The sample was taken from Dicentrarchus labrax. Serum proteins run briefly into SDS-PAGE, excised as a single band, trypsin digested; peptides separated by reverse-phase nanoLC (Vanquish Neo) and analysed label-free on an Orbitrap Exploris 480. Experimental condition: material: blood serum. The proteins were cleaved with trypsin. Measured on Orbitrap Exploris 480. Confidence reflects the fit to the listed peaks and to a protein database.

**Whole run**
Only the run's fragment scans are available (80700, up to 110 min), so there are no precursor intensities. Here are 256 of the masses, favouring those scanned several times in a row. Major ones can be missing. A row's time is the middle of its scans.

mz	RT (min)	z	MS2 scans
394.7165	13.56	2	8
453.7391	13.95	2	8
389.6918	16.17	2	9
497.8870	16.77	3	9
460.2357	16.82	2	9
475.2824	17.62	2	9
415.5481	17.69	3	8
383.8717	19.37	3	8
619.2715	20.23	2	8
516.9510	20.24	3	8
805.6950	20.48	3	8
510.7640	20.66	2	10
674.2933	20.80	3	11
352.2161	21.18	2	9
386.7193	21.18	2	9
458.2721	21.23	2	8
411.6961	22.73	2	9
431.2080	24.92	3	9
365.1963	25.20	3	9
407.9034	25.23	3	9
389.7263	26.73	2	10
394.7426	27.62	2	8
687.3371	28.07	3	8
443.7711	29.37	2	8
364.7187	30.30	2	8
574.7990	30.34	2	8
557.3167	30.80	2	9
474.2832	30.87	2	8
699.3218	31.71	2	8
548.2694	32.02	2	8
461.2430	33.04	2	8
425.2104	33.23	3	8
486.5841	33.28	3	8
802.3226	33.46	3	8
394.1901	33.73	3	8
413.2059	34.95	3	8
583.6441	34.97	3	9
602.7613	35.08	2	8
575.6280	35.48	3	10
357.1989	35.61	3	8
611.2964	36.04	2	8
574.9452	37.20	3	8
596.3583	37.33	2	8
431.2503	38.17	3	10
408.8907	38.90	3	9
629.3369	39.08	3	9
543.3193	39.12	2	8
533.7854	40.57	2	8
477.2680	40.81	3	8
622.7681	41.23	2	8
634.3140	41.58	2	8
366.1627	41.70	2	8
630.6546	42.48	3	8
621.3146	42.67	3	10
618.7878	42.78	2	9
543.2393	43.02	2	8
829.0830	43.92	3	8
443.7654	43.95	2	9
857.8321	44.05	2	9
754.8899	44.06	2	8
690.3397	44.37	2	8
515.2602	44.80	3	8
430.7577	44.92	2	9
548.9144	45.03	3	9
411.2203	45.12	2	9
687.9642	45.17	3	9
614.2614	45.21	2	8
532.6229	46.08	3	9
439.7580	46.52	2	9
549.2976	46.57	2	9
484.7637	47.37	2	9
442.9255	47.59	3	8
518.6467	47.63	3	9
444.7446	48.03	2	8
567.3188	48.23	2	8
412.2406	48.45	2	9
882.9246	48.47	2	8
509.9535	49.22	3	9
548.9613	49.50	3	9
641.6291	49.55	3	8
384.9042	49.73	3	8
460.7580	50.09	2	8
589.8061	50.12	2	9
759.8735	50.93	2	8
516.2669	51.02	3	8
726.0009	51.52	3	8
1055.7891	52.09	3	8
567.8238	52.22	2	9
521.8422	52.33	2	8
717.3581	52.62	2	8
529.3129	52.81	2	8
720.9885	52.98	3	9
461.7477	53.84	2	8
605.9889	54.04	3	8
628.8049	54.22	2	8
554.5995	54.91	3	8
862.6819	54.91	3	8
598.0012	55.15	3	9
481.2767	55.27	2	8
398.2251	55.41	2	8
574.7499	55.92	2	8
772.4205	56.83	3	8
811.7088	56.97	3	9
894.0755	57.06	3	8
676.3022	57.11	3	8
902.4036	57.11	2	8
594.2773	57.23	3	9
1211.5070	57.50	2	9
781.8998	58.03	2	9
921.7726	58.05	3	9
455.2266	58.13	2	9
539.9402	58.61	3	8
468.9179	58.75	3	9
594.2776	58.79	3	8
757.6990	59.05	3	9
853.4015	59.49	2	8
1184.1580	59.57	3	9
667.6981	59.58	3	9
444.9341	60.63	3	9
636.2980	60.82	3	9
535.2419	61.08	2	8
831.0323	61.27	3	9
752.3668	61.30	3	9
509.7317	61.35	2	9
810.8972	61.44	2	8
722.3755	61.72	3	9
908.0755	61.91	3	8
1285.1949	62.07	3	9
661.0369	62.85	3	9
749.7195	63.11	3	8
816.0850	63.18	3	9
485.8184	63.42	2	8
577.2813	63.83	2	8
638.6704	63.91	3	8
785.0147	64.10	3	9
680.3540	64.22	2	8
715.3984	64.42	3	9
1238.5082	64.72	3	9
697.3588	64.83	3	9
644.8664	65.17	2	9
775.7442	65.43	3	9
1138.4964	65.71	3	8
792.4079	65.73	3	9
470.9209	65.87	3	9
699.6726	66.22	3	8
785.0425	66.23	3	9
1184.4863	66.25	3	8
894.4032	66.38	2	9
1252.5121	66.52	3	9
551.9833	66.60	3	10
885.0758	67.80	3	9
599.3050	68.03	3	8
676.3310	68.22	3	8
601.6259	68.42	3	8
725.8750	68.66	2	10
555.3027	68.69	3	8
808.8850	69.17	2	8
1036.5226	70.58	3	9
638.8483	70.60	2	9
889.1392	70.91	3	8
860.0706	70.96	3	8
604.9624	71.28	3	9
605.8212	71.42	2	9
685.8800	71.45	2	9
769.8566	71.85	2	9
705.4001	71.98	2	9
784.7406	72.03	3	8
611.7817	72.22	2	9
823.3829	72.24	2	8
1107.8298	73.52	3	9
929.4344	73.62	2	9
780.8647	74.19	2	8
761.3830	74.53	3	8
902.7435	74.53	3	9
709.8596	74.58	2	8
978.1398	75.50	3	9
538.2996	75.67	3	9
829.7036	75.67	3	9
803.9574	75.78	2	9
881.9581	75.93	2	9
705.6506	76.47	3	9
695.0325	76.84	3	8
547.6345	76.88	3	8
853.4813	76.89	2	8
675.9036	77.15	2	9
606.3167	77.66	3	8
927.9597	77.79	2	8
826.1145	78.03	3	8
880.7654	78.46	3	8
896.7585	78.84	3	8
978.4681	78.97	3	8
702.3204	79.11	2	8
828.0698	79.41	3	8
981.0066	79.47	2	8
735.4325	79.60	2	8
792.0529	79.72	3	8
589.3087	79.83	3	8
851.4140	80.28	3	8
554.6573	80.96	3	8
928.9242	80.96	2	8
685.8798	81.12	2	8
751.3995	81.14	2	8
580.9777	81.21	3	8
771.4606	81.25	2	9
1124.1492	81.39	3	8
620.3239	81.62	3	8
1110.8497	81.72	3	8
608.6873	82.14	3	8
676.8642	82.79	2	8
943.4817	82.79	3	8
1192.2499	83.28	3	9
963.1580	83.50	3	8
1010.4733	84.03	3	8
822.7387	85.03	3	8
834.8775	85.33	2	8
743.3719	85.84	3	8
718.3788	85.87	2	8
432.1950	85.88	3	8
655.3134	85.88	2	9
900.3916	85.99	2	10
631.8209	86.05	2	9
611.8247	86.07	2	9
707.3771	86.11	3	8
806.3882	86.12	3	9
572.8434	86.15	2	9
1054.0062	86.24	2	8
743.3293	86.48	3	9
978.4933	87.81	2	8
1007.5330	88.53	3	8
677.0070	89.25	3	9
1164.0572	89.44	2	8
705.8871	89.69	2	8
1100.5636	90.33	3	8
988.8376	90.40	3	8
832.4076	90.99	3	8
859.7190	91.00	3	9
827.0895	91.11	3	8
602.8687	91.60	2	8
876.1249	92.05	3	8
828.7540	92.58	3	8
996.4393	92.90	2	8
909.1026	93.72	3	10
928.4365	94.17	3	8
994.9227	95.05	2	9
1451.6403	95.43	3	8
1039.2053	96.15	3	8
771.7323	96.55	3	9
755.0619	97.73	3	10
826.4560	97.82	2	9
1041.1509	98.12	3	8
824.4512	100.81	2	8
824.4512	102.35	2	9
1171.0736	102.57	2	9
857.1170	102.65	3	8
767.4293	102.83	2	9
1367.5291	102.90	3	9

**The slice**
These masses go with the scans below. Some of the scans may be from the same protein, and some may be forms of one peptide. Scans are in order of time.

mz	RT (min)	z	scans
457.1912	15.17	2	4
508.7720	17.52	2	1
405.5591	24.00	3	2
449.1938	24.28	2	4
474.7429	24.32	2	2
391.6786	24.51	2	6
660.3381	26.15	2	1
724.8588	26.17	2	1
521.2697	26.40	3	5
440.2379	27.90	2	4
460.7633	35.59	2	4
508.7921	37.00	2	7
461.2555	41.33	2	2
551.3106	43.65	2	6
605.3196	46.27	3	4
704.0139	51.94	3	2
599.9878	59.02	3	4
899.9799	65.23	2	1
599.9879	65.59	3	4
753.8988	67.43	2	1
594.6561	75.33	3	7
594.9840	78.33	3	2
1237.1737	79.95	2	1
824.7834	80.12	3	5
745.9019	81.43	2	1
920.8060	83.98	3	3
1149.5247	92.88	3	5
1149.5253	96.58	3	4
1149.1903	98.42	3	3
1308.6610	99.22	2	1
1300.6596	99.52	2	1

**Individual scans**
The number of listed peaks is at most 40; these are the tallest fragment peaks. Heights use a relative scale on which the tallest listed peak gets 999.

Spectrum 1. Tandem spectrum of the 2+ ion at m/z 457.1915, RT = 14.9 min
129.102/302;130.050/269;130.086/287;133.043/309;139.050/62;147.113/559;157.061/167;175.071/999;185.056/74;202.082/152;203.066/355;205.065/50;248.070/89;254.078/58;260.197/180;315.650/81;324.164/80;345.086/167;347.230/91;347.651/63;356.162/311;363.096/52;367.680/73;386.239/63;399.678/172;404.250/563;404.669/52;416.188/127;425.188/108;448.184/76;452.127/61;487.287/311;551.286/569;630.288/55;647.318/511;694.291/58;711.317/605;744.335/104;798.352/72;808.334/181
What it could be: {"DSC(cam)M(ox)GSLK": 0.99}
Protein: Complement C3 (LOC127354389, A0A8C4HN87)
Annotated peaks:
y1 +K	147.113
y2 +L	260.197
y3 +S	347.230
y4 +G	404.250
y5 +M(ox)	551.286
y6 +C(cam)	711.317
y6(2+)	356.162
y7 +S	798.352
y7(2+)	399.678
b2 +DS	203.066
b3 +C(cam)	363.096
y1-H2O	129.102
y1-NH3	130.086
y4-H2O	386.239
y5-CH4SO	487.287
y6-CH4SO	647.318
y6-NH3	694.291
y6-CH4SO(2+)	324.164
y6-NH3(2+)	347.651
y7-CH4SO(2+)	367.680
b2-H2O	185.056
b3-H2O	345.086
a2	175.071
precursor-H2O(2+)	448.184
int(M(ox)G)	205.065
int(SC(cam))	248.070
int(SC(cam)M(ox)G)	452.127
Imm-C(cam)	133.043

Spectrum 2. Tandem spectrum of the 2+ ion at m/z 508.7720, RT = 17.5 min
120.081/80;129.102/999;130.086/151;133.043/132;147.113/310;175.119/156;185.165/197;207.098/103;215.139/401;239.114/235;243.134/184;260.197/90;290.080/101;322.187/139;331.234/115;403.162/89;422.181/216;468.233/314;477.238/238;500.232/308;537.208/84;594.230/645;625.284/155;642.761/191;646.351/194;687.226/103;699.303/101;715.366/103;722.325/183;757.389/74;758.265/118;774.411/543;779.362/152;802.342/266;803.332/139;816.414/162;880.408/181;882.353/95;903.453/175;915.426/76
What it could be: {"LEQSRPVTS": 0.99}
Protein: Complement C3 (LOC127354389, A0A8C4HN87)
Annotated peaks:
y2 +TS	207.098
y6	646.351
y7 +Q	774.411
y8 +E	903.453
b2 +LE	243.134
y7-NH3	757.389
a2	215.139

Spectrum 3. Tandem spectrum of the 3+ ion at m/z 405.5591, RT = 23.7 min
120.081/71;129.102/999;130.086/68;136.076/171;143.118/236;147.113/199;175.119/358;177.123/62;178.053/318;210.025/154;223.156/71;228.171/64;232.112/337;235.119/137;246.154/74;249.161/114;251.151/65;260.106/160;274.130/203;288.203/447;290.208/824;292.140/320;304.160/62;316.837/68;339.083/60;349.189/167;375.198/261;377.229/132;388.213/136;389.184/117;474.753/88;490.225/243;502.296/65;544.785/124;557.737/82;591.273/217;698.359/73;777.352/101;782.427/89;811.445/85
What it could be: unidentified

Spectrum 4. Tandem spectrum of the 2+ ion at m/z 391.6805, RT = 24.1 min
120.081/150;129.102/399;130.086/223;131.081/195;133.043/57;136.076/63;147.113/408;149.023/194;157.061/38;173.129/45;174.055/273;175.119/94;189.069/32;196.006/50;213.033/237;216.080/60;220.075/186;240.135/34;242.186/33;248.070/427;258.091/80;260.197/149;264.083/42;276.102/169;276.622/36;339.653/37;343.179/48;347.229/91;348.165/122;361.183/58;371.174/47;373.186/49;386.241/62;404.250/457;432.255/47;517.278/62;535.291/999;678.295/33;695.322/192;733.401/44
Against scan 1, the neutral mass is about 131.02 Da lighter. Recurring here: that scan's y1, y2, y3 and y4.
What it could be: {"SC(cam)MGSLK": 0.99}
Protein: Complement C3 (LOC127354389, A0A8C4HN87)
Annotated peaks:
y1 +K	147.113
y2 +L	260.197
y3 +S	347.229
y4 +G	404.250
y5 +M	535.291
y6 +C(cam)	695.322
y6(2+)	348.165
b2 +SC(cam)	248.070
y1-H2O	129.102
y1-NH3	130.086
y2-H2O	242.186
y4-H2O	386.241
y5-H2O	517.278
y6-NH3	678.295
y6-NH3(2+)	339.653
a2	220.075
int(MG)	189.069
int(MGS-H2O)	258.091
int(MGS)	276.102
Imm-C(cam)	133.043

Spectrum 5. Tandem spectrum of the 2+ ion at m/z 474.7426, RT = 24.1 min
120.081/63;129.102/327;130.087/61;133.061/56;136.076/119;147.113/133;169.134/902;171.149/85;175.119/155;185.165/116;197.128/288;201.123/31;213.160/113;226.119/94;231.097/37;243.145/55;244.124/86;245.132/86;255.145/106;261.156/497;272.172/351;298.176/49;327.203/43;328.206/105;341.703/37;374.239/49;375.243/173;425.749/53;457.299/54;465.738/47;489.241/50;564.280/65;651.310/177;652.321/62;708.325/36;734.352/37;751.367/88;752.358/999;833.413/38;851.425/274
What it could be: {"PVTSYEPR": 0.99}
Protein: Complement C3 (LOC127354389, A0A8C4HN87)
Annotated peaks:
y1 +R	175.119
y2 +P	272.172
y4 +YE	564.280
y5 +S	651.310
y6 +T	752.358
y7 +V	851.425
b2 +PV	197.128
b3 +T	298.176
y2-NH3	255.145
y6-H2O	734.352
y7-H2O	833.413
a2	169.134
precursor-H2O(2+)	465.738
int(VT)	201.123
Imm-Y	136.076

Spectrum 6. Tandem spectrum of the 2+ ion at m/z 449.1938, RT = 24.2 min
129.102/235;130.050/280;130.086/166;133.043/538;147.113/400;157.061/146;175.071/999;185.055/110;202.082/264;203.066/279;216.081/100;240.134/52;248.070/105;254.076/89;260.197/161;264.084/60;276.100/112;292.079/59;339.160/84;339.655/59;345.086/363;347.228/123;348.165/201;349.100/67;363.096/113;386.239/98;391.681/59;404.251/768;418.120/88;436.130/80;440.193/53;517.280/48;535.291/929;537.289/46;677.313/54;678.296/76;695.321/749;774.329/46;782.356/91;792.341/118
Compared with scan 1, this peptide measures about 16.00 Da lighter. Recurring here: scan 1's b2, b3, y1, y2, y3 and y4. Moved by the same mass, divided by the ion's charge: that scan's y5 to 535.291, y6 to 695.321, y6(2+) to 348.165, y7 to 782.356, y7(2+) to 391.681.
What it could be: {"DSC(cam)MGSLK": 0.99}
Protein: Complement C3 (LOC127354389, A0A8C4HN87)
Annotated peaks:
y1 +K	147.113
y2 +L	260.197
y3 +S	347.228
y4 +G	404.251
y5 +M	535.291
y6 +C(cam)	695.321
y6(2+)	348.165
y7 +S	782.356
y7(2+)	391.681
b2 +DS	203.066
b3 +C(cam)	363.096
y1-H2O	129.102
y1-NH3	130.086
y4-H2O	386.239
y5-H2O	517.280
y6-H2O	677.313
y6-NH3	678.296
y6-H2O(2+)	339.160
y6-NH3(2+)	339.655
b2-H2O	185.055
b3-H2O	345.086
a2	175.071
precursor-H2O(2+)	440.193
int(SC(cam))	248.070
int(C(cam)M-CO)	264.084
int(MGS)	276.100
int(C(cam)M)	292.079
int(C(cam)MG)	349.100
int(SC(cam)MG)	436.130
Imm-C(cam)	133.043

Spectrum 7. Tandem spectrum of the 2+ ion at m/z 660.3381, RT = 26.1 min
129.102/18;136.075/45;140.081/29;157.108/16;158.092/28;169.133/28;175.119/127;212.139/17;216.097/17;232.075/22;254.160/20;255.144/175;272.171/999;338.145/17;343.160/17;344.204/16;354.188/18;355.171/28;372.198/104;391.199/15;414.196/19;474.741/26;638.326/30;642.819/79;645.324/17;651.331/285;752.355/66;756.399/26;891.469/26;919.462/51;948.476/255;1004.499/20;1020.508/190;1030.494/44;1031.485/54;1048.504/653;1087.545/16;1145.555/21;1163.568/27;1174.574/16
Compared with scan 5, this peptide measures about 371.19 Da heavier. Recurring here: that scan's y1, y2 and y6.
What it could be: {"QSRPVTSYEPR": 0.99}
Protein: Complement C3 (LOC127354389, A0A8C4HN87)
Annotated peaks:
y1 +R	175.119
y2 +P	272.171
y6	752.355
y8 +PV	948.476
y8(2+)	474.741
b2 +QS	216.097
b3 +R	372.198
b7	756.399
b8 +Y	919.462
b9 +E	1048.504
b10 +P	1145.555
y1-H2O	157.108
y1-NH3	158.092
y2-H2O	254.160
y2-NH3	255.144
y9-NH3	1087.545
y10-NH3	1174.574
b3-H2O	354.188
b3-NH3	355.171
b9-H2O	1030.494
b9-NH3	1031.485
a3	344.204
a8	891.469
a9	1020.508
precursor-H2O(2+)	651.331
Imm-Y	136.075

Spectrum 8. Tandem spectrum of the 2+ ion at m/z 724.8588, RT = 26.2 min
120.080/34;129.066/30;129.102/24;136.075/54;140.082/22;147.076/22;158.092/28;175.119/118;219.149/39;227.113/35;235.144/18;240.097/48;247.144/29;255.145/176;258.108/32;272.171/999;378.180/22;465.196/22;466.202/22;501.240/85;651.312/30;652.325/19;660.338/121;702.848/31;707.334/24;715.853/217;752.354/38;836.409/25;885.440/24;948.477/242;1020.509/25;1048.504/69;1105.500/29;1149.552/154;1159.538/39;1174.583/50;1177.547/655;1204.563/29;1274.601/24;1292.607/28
Relative to scan 7, this peptide measures about 129.04 Da heavier. Recurring here: scan 7's y1, y2, y6 and y8. Moved by the same mass: that scan's b3 to 501.240 (b4 here), b7 to 885.440 (b8 here), b8 to 1048.504 (b9 here), b9 to 1177.547 (b10 here), b10 to 1274.601 (b11 here).
What it could be: {"EQSRPVTSYEPR": 0.99}
Protein: Complement C3 (LOC127354389, A0A8C4HN87)
Annotated peaks:
y1 +R	175.119
y2 +P	272.171
y5 +SYE	651.312
y6 +T	752.354
y8 +PV	948.477
y11(2+) +QSR	660.338
b2 +EQ	258.108
b4 +SR	501.240
b8	885.440
b9 +Y	1048.504
b10 +E	1177.547
b11 +P	1274.601
y1-NH3	158.092
y2-NH3	255.145
y10-NH3	1174.583
b2-H2O	240.097
b10-H2O	1159.538
a9	1020.509
a10	1149.552
precursor-H2O(2+)	715.853
Imm-Y	136.075

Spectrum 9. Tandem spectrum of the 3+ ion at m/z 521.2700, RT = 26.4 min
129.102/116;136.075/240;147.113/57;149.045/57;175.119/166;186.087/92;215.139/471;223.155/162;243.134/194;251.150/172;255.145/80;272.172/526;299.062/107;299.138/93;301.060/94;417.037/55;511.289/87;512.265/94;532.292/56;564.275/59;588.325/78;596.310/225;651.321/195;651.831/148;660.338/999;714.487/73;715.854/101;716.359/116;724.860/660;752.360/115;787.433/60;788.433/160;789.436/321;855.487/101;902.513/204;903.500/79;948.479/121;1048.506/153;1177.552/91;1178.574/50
Relative to scan 8, the neutral mass is about 113.09 Da heavier. The peaks in common include scan 8's y1, y2, y6, y8 and y11(2+).
What it could be: {"LEQSRPVTSYEPR": 0.99}
Protein: Complement C3 (LOC127354389, A0A8C4HN87)
Annotated peaks:
y1 +R	175.119
y2 +P	272.172
y4 +YE	564.275
y6 +TS	752.360
y8 +PV	948.479
y10(2+) +SR	596.310
y11(2+) +Q	660.338
y12(2+) +E	724.860
b2 +LE	243.134
y2-NH3	255.145
y11-NH3(2+)	651.831
y12-H2O(2+)	715.854
a2	215.139
Imm-Y	136.075
y12-H2O(2+) M+1	716.359

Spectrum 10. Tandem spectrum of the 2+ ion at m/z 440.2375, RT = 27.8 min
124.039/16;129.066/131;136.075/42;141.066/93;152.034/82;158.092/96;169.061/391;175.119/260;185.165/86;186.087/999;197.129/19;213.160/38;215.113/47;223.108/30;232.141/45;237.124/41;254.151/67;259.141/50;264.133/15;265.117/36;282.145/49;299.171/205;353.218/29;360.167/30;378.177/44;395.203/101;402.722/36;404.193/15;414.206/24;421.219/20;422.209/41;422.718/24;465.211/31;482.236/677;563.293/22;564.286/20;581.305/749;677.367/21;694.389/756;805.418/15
What it could be: {"GQLVSYGR": 0.98}
Protein: Complement C3 (LOC127354389, A0A8C4HN87)
Annotated peaks:
y1 +R	175.119
y2 +G	232.141
y3 +Y	395.203
y4 +S	482.236
y5 +V	581.305
y6 +L	694.389
b2 +GQ	186.087
b3 +L	299.171
y2-NH3	215.113
y3-NH3	378.177
y4-NH3	465.211
y5-H2O	563.293
y6-NH3	677.367
y7-NH3	805.418
y7-H2O(2+)	402.722
b2-NH3	169.061
b3-NH3	282.145
a2	158.092
int(LV-CO)	185.165
int(LV)	213.160
Imm-Y	136.075

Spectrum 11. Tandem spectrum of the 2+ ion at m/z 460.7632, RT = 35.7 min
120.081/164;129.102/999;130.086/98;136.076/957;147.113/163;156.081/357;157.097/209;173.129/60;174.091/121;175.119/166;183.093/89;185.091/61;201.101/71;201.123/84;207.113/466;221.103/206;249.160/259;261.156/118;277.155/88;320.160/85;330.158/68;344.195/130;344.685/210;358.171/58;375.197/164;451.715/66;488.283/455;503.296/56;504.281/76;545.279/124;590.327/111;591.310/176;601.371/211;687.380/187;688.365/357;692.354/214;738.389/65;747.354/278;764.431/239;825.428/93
What it could be: {"GVYILNNK": 0.99}
Protein: Complement C3 (LOC127354389, A0A8C4HN87)
Annotated peaks:
y1 +K	147.113
y2 +N	261.156
y3 +N	375.197
y4 +L	488.283
y5 +I	601.371
y6 +Y	764.431
b2 +GV	157.097
b3 +Y	320.160
y1-NH3	130.086
y3-NH3	358.171
a2	129.102
int(YI-CO)	249.160
int(YI)	277.155
int(YILN)	504.281
Imm-Y	136.076

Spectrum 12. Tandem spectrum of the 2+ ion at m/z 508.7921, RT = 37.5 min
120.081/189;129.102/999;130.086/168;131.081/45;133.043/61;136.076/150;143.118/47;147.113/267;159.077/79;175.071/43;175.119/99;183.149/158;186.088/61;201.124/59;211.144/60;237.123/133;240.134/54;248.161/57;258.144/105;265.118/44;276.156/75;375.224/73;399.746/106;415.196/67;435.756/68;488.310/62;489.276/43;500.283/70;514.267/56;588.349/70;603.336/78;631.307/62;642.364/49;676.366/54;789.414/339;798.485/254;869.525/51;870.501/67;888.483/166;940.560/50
What it could be: {"KVWDIVEK": 0.99}
Protein: Complement C3 (LOC127354389, A0A8C4HN87)
Annotated peaks:
y1 +K	147.113
y2 +E	276.156
y3 +V	375.224
y4 +I	488.310
y5 +D	603.336
y6 +W	789.414
y7 +V	888.483
b5	642.364
y1-H2O	129.102
y1-NH3	130.086
y2-H2O	258.144
b2-NH3	211.144
precursor-NH3(2+)	500.283
int(WDI)	415.196
int(VWDI)	514.267

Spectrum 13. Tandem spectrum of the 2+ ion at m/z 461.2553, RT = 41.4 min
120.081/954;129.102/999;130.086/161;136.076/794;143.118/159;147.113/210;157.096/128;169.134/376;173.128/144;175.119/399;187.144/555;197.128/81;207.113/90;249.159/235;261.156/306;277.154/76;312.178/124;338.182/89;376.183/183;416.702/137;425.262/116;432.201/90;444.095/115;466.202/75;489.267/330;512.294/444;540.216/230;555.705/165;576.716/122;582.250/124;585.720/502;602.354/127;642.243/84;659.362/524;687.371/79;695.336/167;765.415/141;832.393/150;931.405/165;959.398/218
Against scan 11, this peptide measures about 0.98 Da heavier. The peaks in common include scan 11's b2, y1 and y2. Shifted by that mass: that scan's y3 to 376.183, y4 to 489.267, y5 to 602.354, y6 to 765.415.
What it could be: {"GVYILN(deam)NK": 0.95}
Protein: Complement C3 (LOC127354389, A0A8C4HN87)
Annotated peaks:
y1 +K	147.113
y2 +N	261.156
y3 +N(deam)	376.183
y4 +L	489.267
y5 +I	602.354
y6 +Y	765.415
b2 +GV	157.096
y1-NH3	130.086
a2	129.102
Imm-Y	136.076

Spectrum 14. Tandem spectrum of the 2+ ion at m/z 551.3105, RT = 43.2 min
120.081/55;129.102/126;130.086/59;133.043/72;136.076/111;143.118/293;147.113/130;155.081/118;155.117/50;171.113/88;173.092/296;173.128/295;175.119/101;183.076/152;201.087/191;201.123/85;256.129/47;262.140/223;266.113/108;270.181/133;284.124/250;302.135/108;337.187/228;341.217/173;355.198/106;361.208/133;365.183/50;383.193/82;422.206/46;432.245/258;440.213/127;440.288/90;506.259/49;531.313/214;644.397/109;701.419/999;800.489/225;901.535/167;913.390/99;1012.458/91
What it could be: {"EATVGLVAVDK": 0.99}
Protein: Complement C3 (LOC127354389, A0A8C4HN87)
Annotated peaks:
y1 +K	147.113
y2 +D	262.140
y3 +V	361.208
y4 +A	432.245
y5 +V	531.313
y6 +L	644.397
y7 +G	701.419
y8 +V	800.489
y9 +T	901.535
b2 +EA	201.087
b3 +T	302.135
y1-H2O	129.102
y1-NH3	130.086
b2-H2O	183.076
b3-H2O	284.124
b4-H2O	383.193
b5-H2O	440.213
a2	173.092
int(GL-CO)	143.118
int(GL)	171.113
int(TV-CO)	173.128
int(TV)	201.123
int(VGL)	270.181
int(GLVA)	341.217

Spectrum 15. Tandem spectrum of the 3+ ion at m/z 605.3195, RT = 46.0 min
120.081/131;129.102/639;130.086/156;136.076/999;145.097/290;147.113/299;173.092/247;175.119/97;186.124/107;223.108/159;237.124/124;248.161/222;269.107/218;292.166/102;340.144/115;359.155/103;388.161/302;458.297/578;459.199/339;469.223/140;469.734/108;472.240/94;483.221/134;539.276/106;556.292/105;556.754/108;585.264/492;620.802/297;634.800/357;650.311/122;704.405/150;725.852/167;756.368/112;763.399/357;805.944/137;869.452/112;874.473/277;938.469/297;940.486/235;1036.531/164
What it could be: {"YKTEQLISM(ox)M(ox)VPITK": 0.99}
Protein: Complement C3 (LOC127354389, A0A8C4HN87)
Annotated peaks:
y1 +K	147.113
y2 +T	248.161
y4 +PI	458.297
y6 +M(ox)V	704.405
y8 +SM(ox)	938.469
y8(2+)	469.734
b2 +YK	292.166
b5 +TEQ	650.311
b6 +L	763.399
y1-H2O	129.102
y1-NH3	130.086
y8-CH4SO	874.473
int(TEQ)	359.155
int(TEQL)	472.240
Imm-Y	136.076

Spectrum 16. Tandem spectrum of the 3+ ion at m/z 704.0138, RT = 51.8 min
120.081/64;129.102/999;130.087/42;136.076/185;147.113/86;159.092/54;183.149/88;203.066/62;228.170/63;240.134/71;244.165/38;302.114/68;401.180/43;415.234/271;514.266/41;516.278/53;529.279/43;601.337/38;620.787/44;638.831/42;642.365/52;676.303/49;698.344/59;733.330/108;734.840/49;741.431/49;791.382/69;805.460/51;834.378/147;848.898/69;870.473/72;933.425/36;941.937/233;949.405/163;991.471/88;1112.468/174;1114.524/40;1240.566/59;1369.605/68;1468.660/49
Compared with scan 12, the neutral mass is about 1093.45 Da heavier. Shared peaks include that scan's b5 and y1. Shifted by that mass: scan 12's y2 to 1369.605 (y13 here).
What it could be: {"KVWDIVEKYDTGC(cam)TPGGGK": 0.99}
Protein: Complement C3 (LOC127354389, A0A8C4HN87)
Annotated peaks:
y1 +K	147.113
y5	415.234
y6 +T	516.278
y7 +C(cam)	676.303
y8 +G	733.330
y9 +T	834.378
y10 +D	949.405
y11 +Y	1112.468
y12 +K	1240.566
y12(2+)	620.787
y13 +E	1369.605
y14(2+) +V	734.840
y15(2+) +I	791.382
y16(2+) +D	848.898
y17(2+) +W	941.937
y18(2+) +V	991.471
b2 +KV	228.170
b4 +WD	529.279
b5 +I	642.365
b6 +V	741.431
b7 +E	870.473
b10(2+) +KYD	638.831
y1-H2O	129.102
y1-NH3	130.087
y17-NH3(2+)	933.425
precursor-NH3(3+)	698.344
int(WD)	302.114
int(VWD)	401.180
int(VWDI)	514.266
Imm-Y	136.076
Imm-W	159.092

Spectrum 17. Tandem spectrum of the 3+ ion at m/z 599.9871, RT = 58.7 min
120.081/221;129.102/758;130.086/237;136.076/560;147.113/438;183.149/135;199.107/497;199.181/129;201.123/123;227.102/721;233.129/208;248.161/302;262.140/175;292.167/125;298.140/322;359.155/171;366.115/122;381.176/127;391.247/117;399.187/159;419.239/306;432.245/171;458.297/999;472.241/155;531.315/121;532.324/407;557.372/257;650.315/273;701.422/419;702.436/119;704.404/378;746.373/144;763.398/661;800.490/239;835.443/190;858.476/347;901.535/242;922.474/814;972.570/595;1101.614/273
Against scan 15, the neutral mass is about 16.00 Da lighter. Shared peaks include that scan's b2, b5, b6, y1, y2, y4 and y6. Moved by the same mass: that scan's y8 to 922.474.
What it could be: {"YKTEQLISMM(ox)VPITK": 0.95}
Protein: Complement C3 (LOC127354389, A0A8C4HN87)
Annotated peaks:
y1 +K	147.113
y2 +T	248.161
y4 +PI	458.297
y5 +V	557.372
y6 +M(ox)	704.404
y7 +M	835.443
y8 +S	922.474
b2 +YK	292.167
b5 +TEQ	650.315
b6 +L	763.398
y1-H2O	129.102
y1-NH3	130.086
b6-NH3	746.373
b7-H2O	858.476
int(IS)	201.123
int(TEQ)	359.155
int(SMM(ox))	366.115
int(TEQL)	472.241
Imm-Y	136.076

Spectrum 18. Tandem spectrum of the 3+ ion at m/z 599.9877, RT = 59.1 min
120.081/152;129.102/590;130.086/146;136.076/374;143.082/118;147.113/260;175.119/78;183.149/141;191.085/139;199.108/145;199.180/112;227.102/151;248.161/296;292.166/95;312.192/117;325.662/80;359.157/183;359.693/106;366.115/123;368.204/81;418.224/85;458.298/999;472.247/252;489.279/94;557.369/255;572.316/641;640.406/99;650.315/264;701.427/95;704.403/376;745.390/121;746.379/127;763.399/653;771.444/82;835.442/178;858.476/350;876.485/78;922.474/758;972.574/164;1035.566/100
The same precursor as scan 17 and at about the same time. The peaks in common include scan 17's b6, y1, y2, y4, y5, y6, y7 and y8.
What it could be: {"YKTEQLISMM(ox)VPITK": 0.95}
Protein: Complement C3 (LOC127354389, A0A8C4HN87)
Annotated peaks:
y1 +K	147.113
y2 +T	248.161
y4 +PI	458.298
y5 +V	557.369
y6 +M(ox)	704.403
y7 +M	835.442
y7(2+)	418.224
y8 +S	922.474
y9 +I	1035.566
b2 +YK	292.166
b5 +TEQ	650.315
b5(2+)	325.662
b6 +L	763.399
b7 +I	876.485
y1-H2O	129.102
y1-NH3	130.086
y6-CH4SO	640.406
y7-CH4SO	771.444
b6-H2O	745.390
b6-NH3	746.379
b7-H2O	858.476
int(PIT)	312.192
int(TEQ)	359.157
int(SMM(ox))	366.115
Imm-Y	136.076

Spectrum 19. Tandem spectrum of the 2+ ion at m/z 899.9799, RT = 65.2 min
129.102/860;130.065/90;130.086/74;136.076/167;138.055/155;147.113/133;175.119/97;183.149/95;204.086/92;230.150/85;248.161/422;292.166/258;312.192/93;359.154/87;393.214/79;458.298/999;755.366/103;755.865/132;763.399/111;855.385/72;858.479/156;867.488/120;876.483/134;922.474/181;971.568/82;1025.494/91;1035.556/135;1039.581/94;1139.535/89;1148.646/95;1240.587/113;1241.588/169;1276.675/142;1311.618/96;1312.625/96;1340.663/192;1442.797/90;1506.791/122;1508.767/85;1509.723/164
What it could be: {"YKTEQLISM(ox)MVPITK picked at isotope +1": 0.60, "YKTEQLISMM(ox)VPITK picked at isotope +1": 0.40}
Protein: Complement C3 (LOC127354389, A0A8C4HN87)
Annotated peaks for the leading candidate:
y1 +K	147.113
y2 +T	248.161
y4 +PI	458.298
y8	922.474
y9 +I	1035.556
y10 +L	1148.646
y13 +TEQ	1506.791
b2 +YK	292.166
b3 +T	393.214
b6 +EQL	763.399
b7 +I	876.483
b10 +SM(ox)M	1241.588
b11 +V	1340.663
y1-H2O	129.102
y1-NH3	130.086
y2-H2O	230.150
y13-CH4SO	1442.797
b7-H2O	858.479
int(PIT)	312.192
int(TEQ)	359.154
Imm-Y	136.076

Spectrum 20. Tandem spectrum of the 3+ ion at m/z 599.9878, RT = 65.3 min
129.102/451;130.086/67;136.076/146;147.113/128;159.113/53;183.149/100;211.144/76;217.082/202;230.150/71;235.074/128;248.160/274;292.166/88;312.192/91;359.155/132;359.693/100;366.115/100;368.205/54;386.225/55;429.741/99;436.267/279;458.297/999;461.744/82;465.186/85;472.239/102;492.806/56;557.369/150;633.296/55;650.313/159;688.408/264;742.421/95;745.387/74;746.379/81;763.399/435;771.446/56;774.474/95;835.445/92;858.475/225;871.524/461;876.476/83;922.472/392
The same precursor as scan 18, but 6 min later. A modification may sit on another residue here, which would move the fragments between the two sites. Recurring here: that scan's b6, b7, y1, y2, y4, y5, y7 and y8.
What it could be: {"YKTEQLISM(ox)MVPITK": 0.95}
Protein: Complement C3 (LOC127354389, A0A8C4HN87)
Annotated peaks:
y1 +K	147.113
y2 +T	248.160
y4 +PI	458.297
y5 +V	557.369
y6 +M	688.408
y7 +M(ox)	835.445
y8 +S	922.472
y8(2+)	461.744
b2 +YK	292.166
b5 +TEQ	650.313
b6 +L	763.399
b7 +I	876.476
y1-H2O	129.102
y1-NH3	130.086
y2-H2O	230.150
y7-CH4SO	771.446
b5-NH3	633.296
b6-H2O	745.387
b6-NH3	746.379
b7-H2O	858.475
b7-H2O(2+)	429.741
int(PI-CO)	183.149
int(PI)	211.144
int(SM(ox))	235.074
int(PIT)	312.192
int(TEQ)	359.155
int(SM(ox)M)	366.115
int(SM(ox)MV)	465.186
int(TEQL)	472.239
Imm-Y	136.076

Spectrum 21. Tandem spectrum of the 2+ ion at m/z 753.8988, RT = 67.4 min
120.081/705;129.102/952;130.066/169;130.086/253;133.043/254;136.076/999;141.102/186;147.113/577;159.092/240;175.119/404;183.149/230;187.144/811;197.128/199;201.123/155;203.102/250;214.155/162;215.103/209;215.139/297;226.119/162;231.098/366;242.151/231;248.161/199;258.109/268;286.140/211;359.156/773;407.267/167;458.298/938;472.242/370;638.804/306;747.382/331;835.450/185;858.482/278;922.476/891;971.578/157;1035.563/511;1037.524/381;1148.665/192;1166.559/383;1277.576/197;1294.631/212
Against scan 17, this peptide measures about 291.16 Da lighter. Recurring here: that scan's y1, y2, y4, y7 and y8. Shifted by that mass: that scan's b5 to 359.156 (b3 here), b6 to 472.242 (b4 here).
What it could be: {"TEQLISMM(ox)VPITK": 0.60, "TEQLISM(ox)MVPITK": 0.40}
Protein: Complement C3 (LOC127354389, A0A8C4HN87)
Annotated peaks for the leading candidate:
y1 +K	147.113
y2 +T	248.161
y4 +PI	458.298
y7 +MM(ox)V	835.450
y8 +S	922.476
y9 +I	1035.563
b2 +TE	231.098
b3 +Q	359.156
b4 +L	472.242
y1-H2O	129.102
y1-NH3	130.086
y8-CH4SO	858.482
a2	203.102

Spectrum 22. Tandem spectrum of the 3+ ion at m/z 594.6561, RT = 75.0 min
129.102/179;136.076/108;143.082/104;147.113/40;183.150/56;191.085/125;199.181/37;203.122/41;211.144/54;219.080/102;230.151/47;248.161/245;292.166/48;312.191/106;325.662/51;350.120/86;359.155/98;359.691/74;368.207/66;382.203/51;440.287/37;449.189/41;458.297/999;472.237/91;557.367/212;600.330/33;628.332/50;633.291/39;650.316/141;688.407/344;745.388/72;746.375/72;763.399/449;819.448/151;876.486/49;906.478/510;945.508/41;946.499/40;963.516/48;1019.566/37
Compared with scan 17, the neutral mass is about 15.99 Da lighter. Shared peaks include that scan's b2, b5, b6, y1, y2, y4 and y5. Moved by the same mass: that scan's y6 to 688.407, y7 to 819.448, y8 to 906.478.
What it could be: {"YKTEQLISMMVPITK": 0.99}
Protein: Complement C3 (LOC127354389, A0A8C4HN87)
Annotated peaks:
y1 +K	147.113
y2 +T	248.161
y4 +PI	458.297
y5 +V	557.367
y6 +M	688.407
y7 +M	819.448
y8 +S	906.478
y9 +I	1019.566
b2 +YK	292.166
b5 +TEQ	650.316
b5(2+)	325.662
b6 +L	763.399
b6(2+)	382.203
b7 +I	876.486
b8 +S	963.516
y1-H2O	129.102
y2-H2O	230.151
y4-H2O	440.287
b5-NH3	633.291
b6-H2O	745.388
b6-NH3	746.375
b8-H2O	945.508
int(PI-CO)	183.150
int(SM-CO)	191.085
int(PI)	211.144
int(SM)	219.080
int(PIT)	312.191
int(SMM)	350.120
int(TEQ)	359.155
int(SMMV)	449.189
int(TEQL)	472.237
Imm-Y	136.076

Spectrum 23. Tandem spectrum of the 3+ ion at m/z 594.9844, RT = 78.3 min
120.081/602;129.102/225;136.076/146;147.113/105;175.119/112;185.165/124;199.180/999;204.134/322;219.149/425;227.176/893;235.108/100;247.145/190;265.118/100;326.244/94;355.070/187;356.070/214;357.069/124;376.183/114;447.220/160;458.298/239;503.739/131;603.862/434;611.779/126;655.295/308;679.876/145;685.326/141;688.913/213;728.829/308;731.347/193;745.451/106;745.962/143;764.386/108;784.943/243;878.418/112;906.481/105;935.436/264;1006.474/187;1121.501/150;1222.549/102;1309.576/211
Compared with scan 22, the neutral mass is about 0.98 Da heavier. Recurring here: scan 22's y1, y4 and y8. Moved by the same mass: that scan's b6 to 764.386.
What it could be: {"YKTEQ(deam)LISMMVPITK": 0.65}
Protein: Complement C3 (LOC127354389, A0A8C4HN87), if the peptide is right
Annotated peaks:
y1 +K	147.113
y4 +PIT	458.298
y8	906.481
b6	764.386
y1-H2O	129.102
b3-NH3	376.183
Imm-Y	136.076

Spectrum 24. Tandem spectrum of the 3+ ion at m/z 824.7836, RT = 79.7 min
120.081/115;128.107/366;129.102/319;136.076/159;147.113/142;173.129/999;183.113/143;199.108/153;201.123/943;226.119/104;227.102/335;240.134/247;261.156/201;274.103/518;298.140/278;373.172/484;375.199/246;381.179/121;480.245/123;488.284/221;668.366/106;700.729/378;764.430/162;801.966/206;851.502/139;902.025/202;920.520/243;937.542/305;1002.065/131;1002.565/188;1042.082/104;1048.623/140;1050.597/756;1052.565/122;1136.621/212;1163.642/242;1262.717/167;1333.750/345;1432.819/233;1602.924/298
Compared with scan 11, this peptide measures about 1551.82 Da heavier. The peaks in common include scan 11's y1, y2, y3, y4 and y6.
What it could be: {"VTGDPEATVGLVAVDKGVYILNNK": 0.99}
Protein: Complement C3 (LOC127354389, A0A8C4HN87)
Annotated peaks:
y1 +K	147.113
y2 +N	261.156
y3 +N	375.199
y4 +L	488.284
y6 +YI	764.430
y8 +GV	920.520
y9 +K	1048.623
y10 +D	1163.642
y11 +V	1262.717
y12 +A	1333.750
y13 +V	1432.819
y15 +GL	1602.924
y15(2+)	801.966
y16(2+) +V	851.502
y17(2+) +T	902.025
y18(2+) +A	937.542
y19(2+) +E	1002.065
y20(2+) +P	1050.597
y22(2+) +GD	1136.621
b2 +VT	201.123
b4 +GD	373.172
y1-H2O	129.102
y20-NH3(2+)	1042.082
b2-H2O	183.113
b3-H2O	240.134
a2	173.129
int(PE-CO)	199.108
int(PE)	227.102
int(TGD)	274.103
int(PEA)	298.140
Imm-Y	136.076
y19(2+) M+1	1002.565

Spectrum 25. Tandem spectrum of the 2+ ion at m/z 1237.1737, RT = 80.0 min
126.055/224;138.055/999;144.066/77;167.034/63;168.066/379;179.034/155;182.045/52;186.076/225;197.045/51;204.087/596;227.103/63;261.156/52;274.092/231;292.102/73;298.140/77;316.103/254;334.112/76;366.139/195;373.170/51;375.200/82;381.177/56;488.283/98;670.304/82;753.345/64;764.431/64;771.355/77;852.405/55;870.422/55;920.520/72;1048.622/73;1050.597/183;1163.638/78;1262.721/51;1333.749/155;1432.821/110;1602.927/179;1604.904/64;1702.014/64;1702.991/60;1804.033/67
What it could be: {"VTGDPEATVGLVAVDKGVYILNNK picked at isotope +1": 0.99}
Protein: Complement C3 (LOC127354389, A0A8C4HN87)
Annotated peaks:
y2 +NK	261.156
y3 +N	375.200
y4 +L	488.283
y6 +YI	764.431
y8 +GV	920.520
y9 +K	1048.622
y10 +D	1163.638
y11 +V	1262.721
y12 +A	1333.749
y13 +V	1432.821
y15 +GL	1602.927
y16 +V	1702.014
y20(2+)	1050.597
b4	373.170
b7 +PEA	670.304
b8 +T	771.355
b9 +V	870.422
b8-H2O	753.345
b9-H2O	852.405
int(PEA)	298.140

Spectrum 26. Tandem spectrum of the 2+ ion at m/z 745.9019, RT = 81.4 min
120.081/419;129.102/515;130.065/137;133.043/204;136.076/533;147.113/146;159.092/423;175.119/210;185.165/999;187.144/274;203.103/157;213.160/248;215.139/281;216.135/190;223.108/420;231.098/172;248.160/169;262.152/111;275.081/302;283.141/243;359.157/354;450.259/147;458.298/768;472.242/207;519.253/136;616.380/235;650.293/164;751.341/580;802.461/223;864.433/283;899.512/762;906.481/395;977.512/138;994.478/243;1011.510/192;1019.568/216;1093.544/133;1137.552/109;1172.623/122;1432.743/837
Compared with scan 22, this peptide measures about 291.16 Da lighter. Recurring here: that scan's y1, y2, y4, y8 and y9. Moved by the same mass: scan 22's b5 to 359.157 (b3 here), b6 to 472.242 (b4 here).
What it could be: {"TEQLISMMVPITK": 0.99}
Protein: Complement C3 (LOC127354389, A0A8C4HN87)
Annotated peaks:
y1 +K	147.113
y2 +T	248.160
y4 +PI	458.298
y8	906.481
y9 +I	1019.568
b2 +TE	231.098
b3 +Q	359.157
b4 +L	472.242
y1-H2O	129.102
a2	203.103
Looks chimeric with: IVGGC(cam)VSKPYSWPWQISLR/3 at m/z 745.06, with y1 175.119, b2 213.160, y5 616.380, y6 802.461, y7 899.512, y9 1172.623, y11 1432.743

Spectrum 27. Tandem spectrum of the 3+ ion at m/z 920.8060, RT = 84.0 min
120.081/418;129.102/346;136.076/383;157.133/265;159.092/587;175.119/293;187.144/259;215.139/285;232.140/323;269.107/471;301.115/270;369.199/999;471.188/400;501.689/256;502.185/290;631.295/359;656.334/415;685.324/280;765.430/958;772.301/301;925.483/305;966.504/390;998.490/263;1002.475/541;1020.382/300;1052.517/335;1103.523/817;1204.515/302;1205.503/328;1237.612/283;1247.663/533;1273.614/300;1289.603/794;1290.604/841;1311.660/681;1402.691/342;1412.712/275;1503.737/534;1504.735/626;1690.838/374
What it could be: {"KVNFYIPPM(ox)EITPSDM(ox)TYLILSR": 0.60}
Protein: Complement C3 (LOC127354389, A0A8C4HN87), if the peptide is right
Annotated peaks:
y1 +R	175.119
y11	1311.660
y11(2+)	656.334
y12 +T	1412.712
y17(2+)	998.490
b6	765.430
y11-CH4SO	1247.663
int(PPM(ox)E)	471.188
int(PPM(ox)EIT)	685.324
Imm-F	120.081
Imm-Y	136.076

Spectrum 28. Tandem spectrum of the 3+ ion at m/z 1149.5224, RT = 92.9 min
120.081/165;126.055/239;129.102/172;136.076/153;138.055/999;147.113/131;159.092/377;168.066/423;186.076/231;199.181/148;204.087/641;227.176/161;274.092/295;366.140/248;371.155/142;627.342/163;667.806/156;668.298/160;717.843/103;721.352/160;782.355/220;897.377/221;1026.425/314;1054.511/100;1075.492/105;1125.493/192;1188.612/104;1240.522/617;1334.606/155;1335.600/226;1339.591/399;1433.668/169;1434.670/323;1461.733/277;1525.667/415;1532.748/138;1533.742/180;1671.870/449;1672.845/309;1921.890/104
What it could be: {"ILAYYHTNDNEVVSDSVWVDVEDSC(cam)MGSLK picked at isotope +1": 0.55, "ILAYYHTN(deam)DNEVVSDSVWVDVEDSC(cam)MGSLK": 0.15, "ILAYYHTNDN(deam)EVVSDSVWVDVEDSC(cam)MGSLK": 0.10}
Protein: Complement C3 (LOC127354389, A0A8C4HN87)
Annotated peaks for the leading candidate:
y1 +K	147.113
y7	782.355
y8 +D	897.377
y9 +E	1026.425
y10 +V	1125.493
y11 +D	1240.522
y12 +V	1339.591
y13 +W	1525.667
b2 +IL	227.176
b11	1334.606
b11(2+)	667.806
b12 +V	1433.668
b13 +V	1532.748
y1-H2O	129.102
a2	199.181
Imm-Y	136.076
Imm-W	159.092
b11 M+1	1335.600
b12 M+1	1434.670
b13 M+1	1533.742

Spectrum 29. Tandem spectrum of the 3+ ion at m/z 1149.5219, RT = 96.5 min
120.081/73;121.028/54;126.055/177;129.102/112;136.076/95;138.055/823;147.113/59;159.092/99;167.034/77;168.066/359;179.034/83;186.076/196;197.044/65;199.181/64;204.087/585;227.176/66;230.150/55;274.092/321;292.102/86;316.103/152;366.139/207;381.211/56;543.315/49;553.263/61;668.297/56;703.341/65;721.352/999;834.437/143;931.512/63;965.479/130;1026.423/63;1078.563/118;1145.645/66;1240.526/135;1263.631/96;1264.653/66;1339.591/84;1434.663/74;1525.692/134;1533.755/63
What it could be: {"ILAYYHTN(deam)DNEVVSDSVWVDVEDSC(cam)MGSLK": 0.40, "ILAYYHTNDN(deam)EVVSDSVWVDVEDSC(cam)MGSLK": 0.40}
Protein: Complement C3 (LOC127354389, A0A8C4HN87), if the peptide is right
Annotated peaks for the leading candidate:
y1 +K	147.113
y9	1026.423
y11 +DV	1240.526
y12 +V	1339.591
y13 +W	1525.692
b2 +IL	227.176
b11(2+)	668.297
b12 +V	1434.663
y1-H2O	129.102
a2	199.181
Imm-Y	136.076
Imm-W	159.092

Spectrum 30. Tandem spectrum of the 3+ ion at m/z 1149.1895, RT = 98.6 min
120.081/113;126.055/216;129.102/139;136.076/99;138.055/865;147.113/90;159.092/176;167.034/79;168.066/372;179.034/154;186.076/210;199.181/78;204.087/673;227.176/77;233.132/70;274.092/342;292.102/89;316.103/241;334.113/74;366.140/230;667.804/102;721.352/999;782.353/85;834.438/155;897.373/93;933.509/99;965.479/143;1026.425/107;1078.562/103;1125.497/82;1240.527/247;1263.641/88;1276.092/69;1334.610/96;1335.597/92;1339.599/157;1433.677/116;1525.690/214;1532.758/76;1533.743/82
What it could be: {"ILAYYHTNDNEVVSDSVWVDVEDSC(cam)MGSLK": 0.90}
Protein: Complement C3 (LOC127354389, A0A8C4HN87)
Annotated peaks:
y1 +K	147.113
y7	782.353
y8 +D	897.373
y9 +E	1026.425
y10 +V	1125.497
y11 +D	1240.527
y12 +V	1339.599
y13 +W	1525.690
b2 +IL	227.176
b11	1334.610
b11(2+)	667.804
b12 +V	1433.677
b13 +V	1532.758
y1-H2O	129.102
a2	199.181
Imm-Y	136.076
Imm-W	159.092

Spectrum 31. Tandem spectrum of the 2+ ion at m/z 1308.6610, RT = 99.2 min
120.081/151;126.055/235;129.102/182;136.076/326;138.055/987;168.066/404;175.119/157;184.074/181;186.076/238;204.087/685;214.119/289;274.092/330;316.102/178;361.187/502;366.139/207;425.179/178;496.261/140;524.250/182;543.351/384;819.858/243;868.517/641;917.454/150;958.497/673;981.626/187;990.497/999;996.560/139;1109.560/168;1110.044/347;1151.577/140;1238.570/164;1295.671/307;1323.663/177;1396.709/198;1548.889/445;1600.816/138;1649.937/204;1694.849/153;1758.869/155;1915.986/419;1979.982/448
What it could be: {"VNFYIPPM(ox)EITPSDMTYLILSR": 0.90}
Protein: Complement C3 (LOC127354389, A0A8C4HN87)
Annotated peaks:
y1 +R	175.119
y8	996.560
y11 +PSD	1295.671
y12 +T	1396.709
y17	1979.982
y17(2+)	990.497
b2 +VN	214.119
b3 +F	361.187
b4 +Y	524.250
y17-CH4SO	1915.986
y17-CH4SO(2+)	958.497
int(NFY)	425.179
Imm-F	120.081
Imm-Y	136.076

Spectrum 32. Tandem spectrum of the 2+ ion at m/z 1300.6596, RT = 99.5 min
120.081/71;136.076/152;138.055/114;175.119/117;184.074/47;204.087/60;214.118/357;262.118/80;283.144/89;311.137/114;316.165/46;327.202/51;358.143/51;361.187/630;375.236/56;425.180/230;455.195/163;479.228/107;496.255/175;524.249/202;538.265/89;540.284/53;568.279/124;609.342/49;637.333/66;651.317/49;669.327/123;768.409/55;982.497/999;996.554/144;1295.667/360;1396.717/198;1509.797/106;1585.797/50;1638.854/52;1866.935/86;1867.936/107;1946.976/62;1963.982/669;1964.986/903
Relative to scan 31, the neutral mass is about 16.00 Da lighter. Shared peaks include scan 31's b2, b3, b4, y1, y8, y11 and y12. Moved by the same mass, divided by the ion's charge: scan 31's y17 to 1963.982, y17(2+) to 982.497.
What it could be: {"VNFYIPPMEITPSDMTYLILSR": 0.99}
Protein: Complement C3 (LOC127354389, A0A8C4HN87)
Annotated peaks:
y1 +R	175.119
y3 +LS	375.236
y8	996.554
y11 +PSD	1295.667
y12 +T	1396.717
y13 +I	1509.797
y14 +E	1638.854
y16 +PM	1866.935
y17 +P	1963.982
y17(2+)	982.497
b2 +VN	214.118
b3 +F	361.187
b4 +Y	524.249
b5 +I	637.333
y17-NH3	1946.976
a4	496.255
a5	609.342
int(NF)	262.118
int(FY-CO)	283.144
int(FY)	311.137
int(PME)	358.143
int(NFY)	425.180
int(PPME)	455.195
int(NFYI)	538.265
int(PPMEI)	568.279
int(PPMEIT)	669.327
Imm-F	120.081
Imm-Y	136.076
y16 M+1	1867.936
y17 M+1	1964.986

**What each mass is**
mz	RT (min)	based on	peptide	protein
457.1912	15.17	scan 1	DSC(cam)M(ox)GSLK	Complement C3 (A0A8C4HN87)
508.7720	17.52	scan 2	LEQSRPVTS	Complement C3 (A0A8C4HN87)
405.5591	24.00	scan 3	unlabelled	-
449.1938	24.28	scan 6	DSC(cam)MGSLK	Complement C3 (A0A8C4HN87)
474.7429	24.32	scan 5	PVTSYEPR	Complement C3 (A0A8C4HN87)
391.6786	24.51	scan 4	SC(cam)MGSLK	Complement C3 (A0A8C4HN87)
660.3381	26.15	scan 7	QSRPVTSYEPR	Complement C3 (A0A8C4HN87)
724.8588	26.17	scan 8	EQSRPVTSYEPR	Complement C3 (A0A8C4HN87)
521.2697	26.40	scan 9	LEQSRPVTSYEPR	Complement C3 (A0A8C4HN87)
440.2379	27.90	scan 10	GQLVSYGR	Complement C3 (A0A8C4HN87)
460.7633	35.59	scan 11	GVYILNNK	Complement C3 (A0A8C4HN87)
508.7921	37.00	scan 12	KVWDIVEK	Complement C3 (A0A8C4HN87)
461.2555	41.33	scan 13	GVYILN(deam)NK	Complement C3 (A0A8C4HN87)
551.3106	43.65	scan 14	EATVGLVAVDK	Complement C3 (A0A8C4HN87)
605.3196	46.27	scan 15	YKTEQLISM(ox)M(ox)VPITK	Complement C3 (A0A8C4HN87)
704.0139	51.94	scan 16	KVWDIVEKYDTGC(cam)TPGGGK	Complement C3 (A0A8C4HN87)
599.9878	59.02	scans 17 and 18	YKTEQLISMM(ox)VPITK	Complement C3 (A0A8C4HN87)
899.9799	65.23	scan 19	YKTEQLISM(ox)MVPITK picked at isotope +1 (site uncertain)	Complement C3 (A0A8C4HN87)
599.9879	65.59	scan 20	YKTEQLISM(ox)MVPITK	Complement C3 (A0A8C4HN87)
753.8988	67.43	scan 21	TEQLISMM(ox)VPITK (site uncertain)	Complement C3 (A0A8C4HN87)
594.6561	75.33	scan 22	YKTEQLISMMVPITK	Complement C3 (A0A8C4HN87)
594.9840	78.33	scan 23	YKTEQ(deam)LISMMVPITK (uncertain)	Complement C3 (A0A8C4HN87), if the peptide is right
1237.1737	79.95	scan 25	VTGDPEATVGLVAVDKGVYILNNK picked at isotope +1	Complement C3 (A0A8C4HN87)
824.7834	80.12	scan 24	VTGDPEATVGLVAVDKGVYILNNK	Complement C3 (A0A8C4HN87)
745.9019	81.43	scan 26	TEQLISMMVPITK	Complement C3 (A0A8C4HN87)
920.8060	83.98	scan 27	KVNFYIPPM(ox)EITPSDM(ox)TYLILSR (uncertain)	Complement C3 (A0A8C4HN87), if the peptide is right
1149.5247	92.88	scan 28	ILAYYHTNDNEVVSDSVWVDVEDSC(cam)MGSLK picked at isotope +1 (modification uncertain)	Complement C3 (A0A8C4HN87)
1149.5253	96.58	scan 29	ILAYYHTN(deam)DNEVVSDSVWVDVEDSC(cam)MGSLK (only a guess)	Complement C3 (A0A8C4HN87), if the peptide is right
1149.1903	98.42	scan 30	ILAYYHTNDNEVVSDSVWVDVEDSC(cam)MGSLK	Complement C3 (A0A8C4HN87)
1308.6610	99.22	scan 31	VNFYIPPM(ox)EITPSDMTYLILSR	Complement C3 (A0A8C4HN87)
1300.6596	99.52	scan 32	VNFYIPPMEITPSDMTYLILSR	Complement C3 (A0A8C4HN87)

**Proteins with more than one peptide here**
- Scans 1, 2, 4, 5, 6, 7, 8, 9, 10, 11, 12, 13, 14, 15, 16, 17, 18, 19, 20, 21, 22, 24, 25, 26, 28, 30, 31 and 32: 17 peptides of Complement C3 (LOC127354389, A0A8C4HN87). These scans cover residues 471-515, 523-565, 572-595 and 602-620 of its 1641 residues. Scans 23, 27 and 29 may belong here too.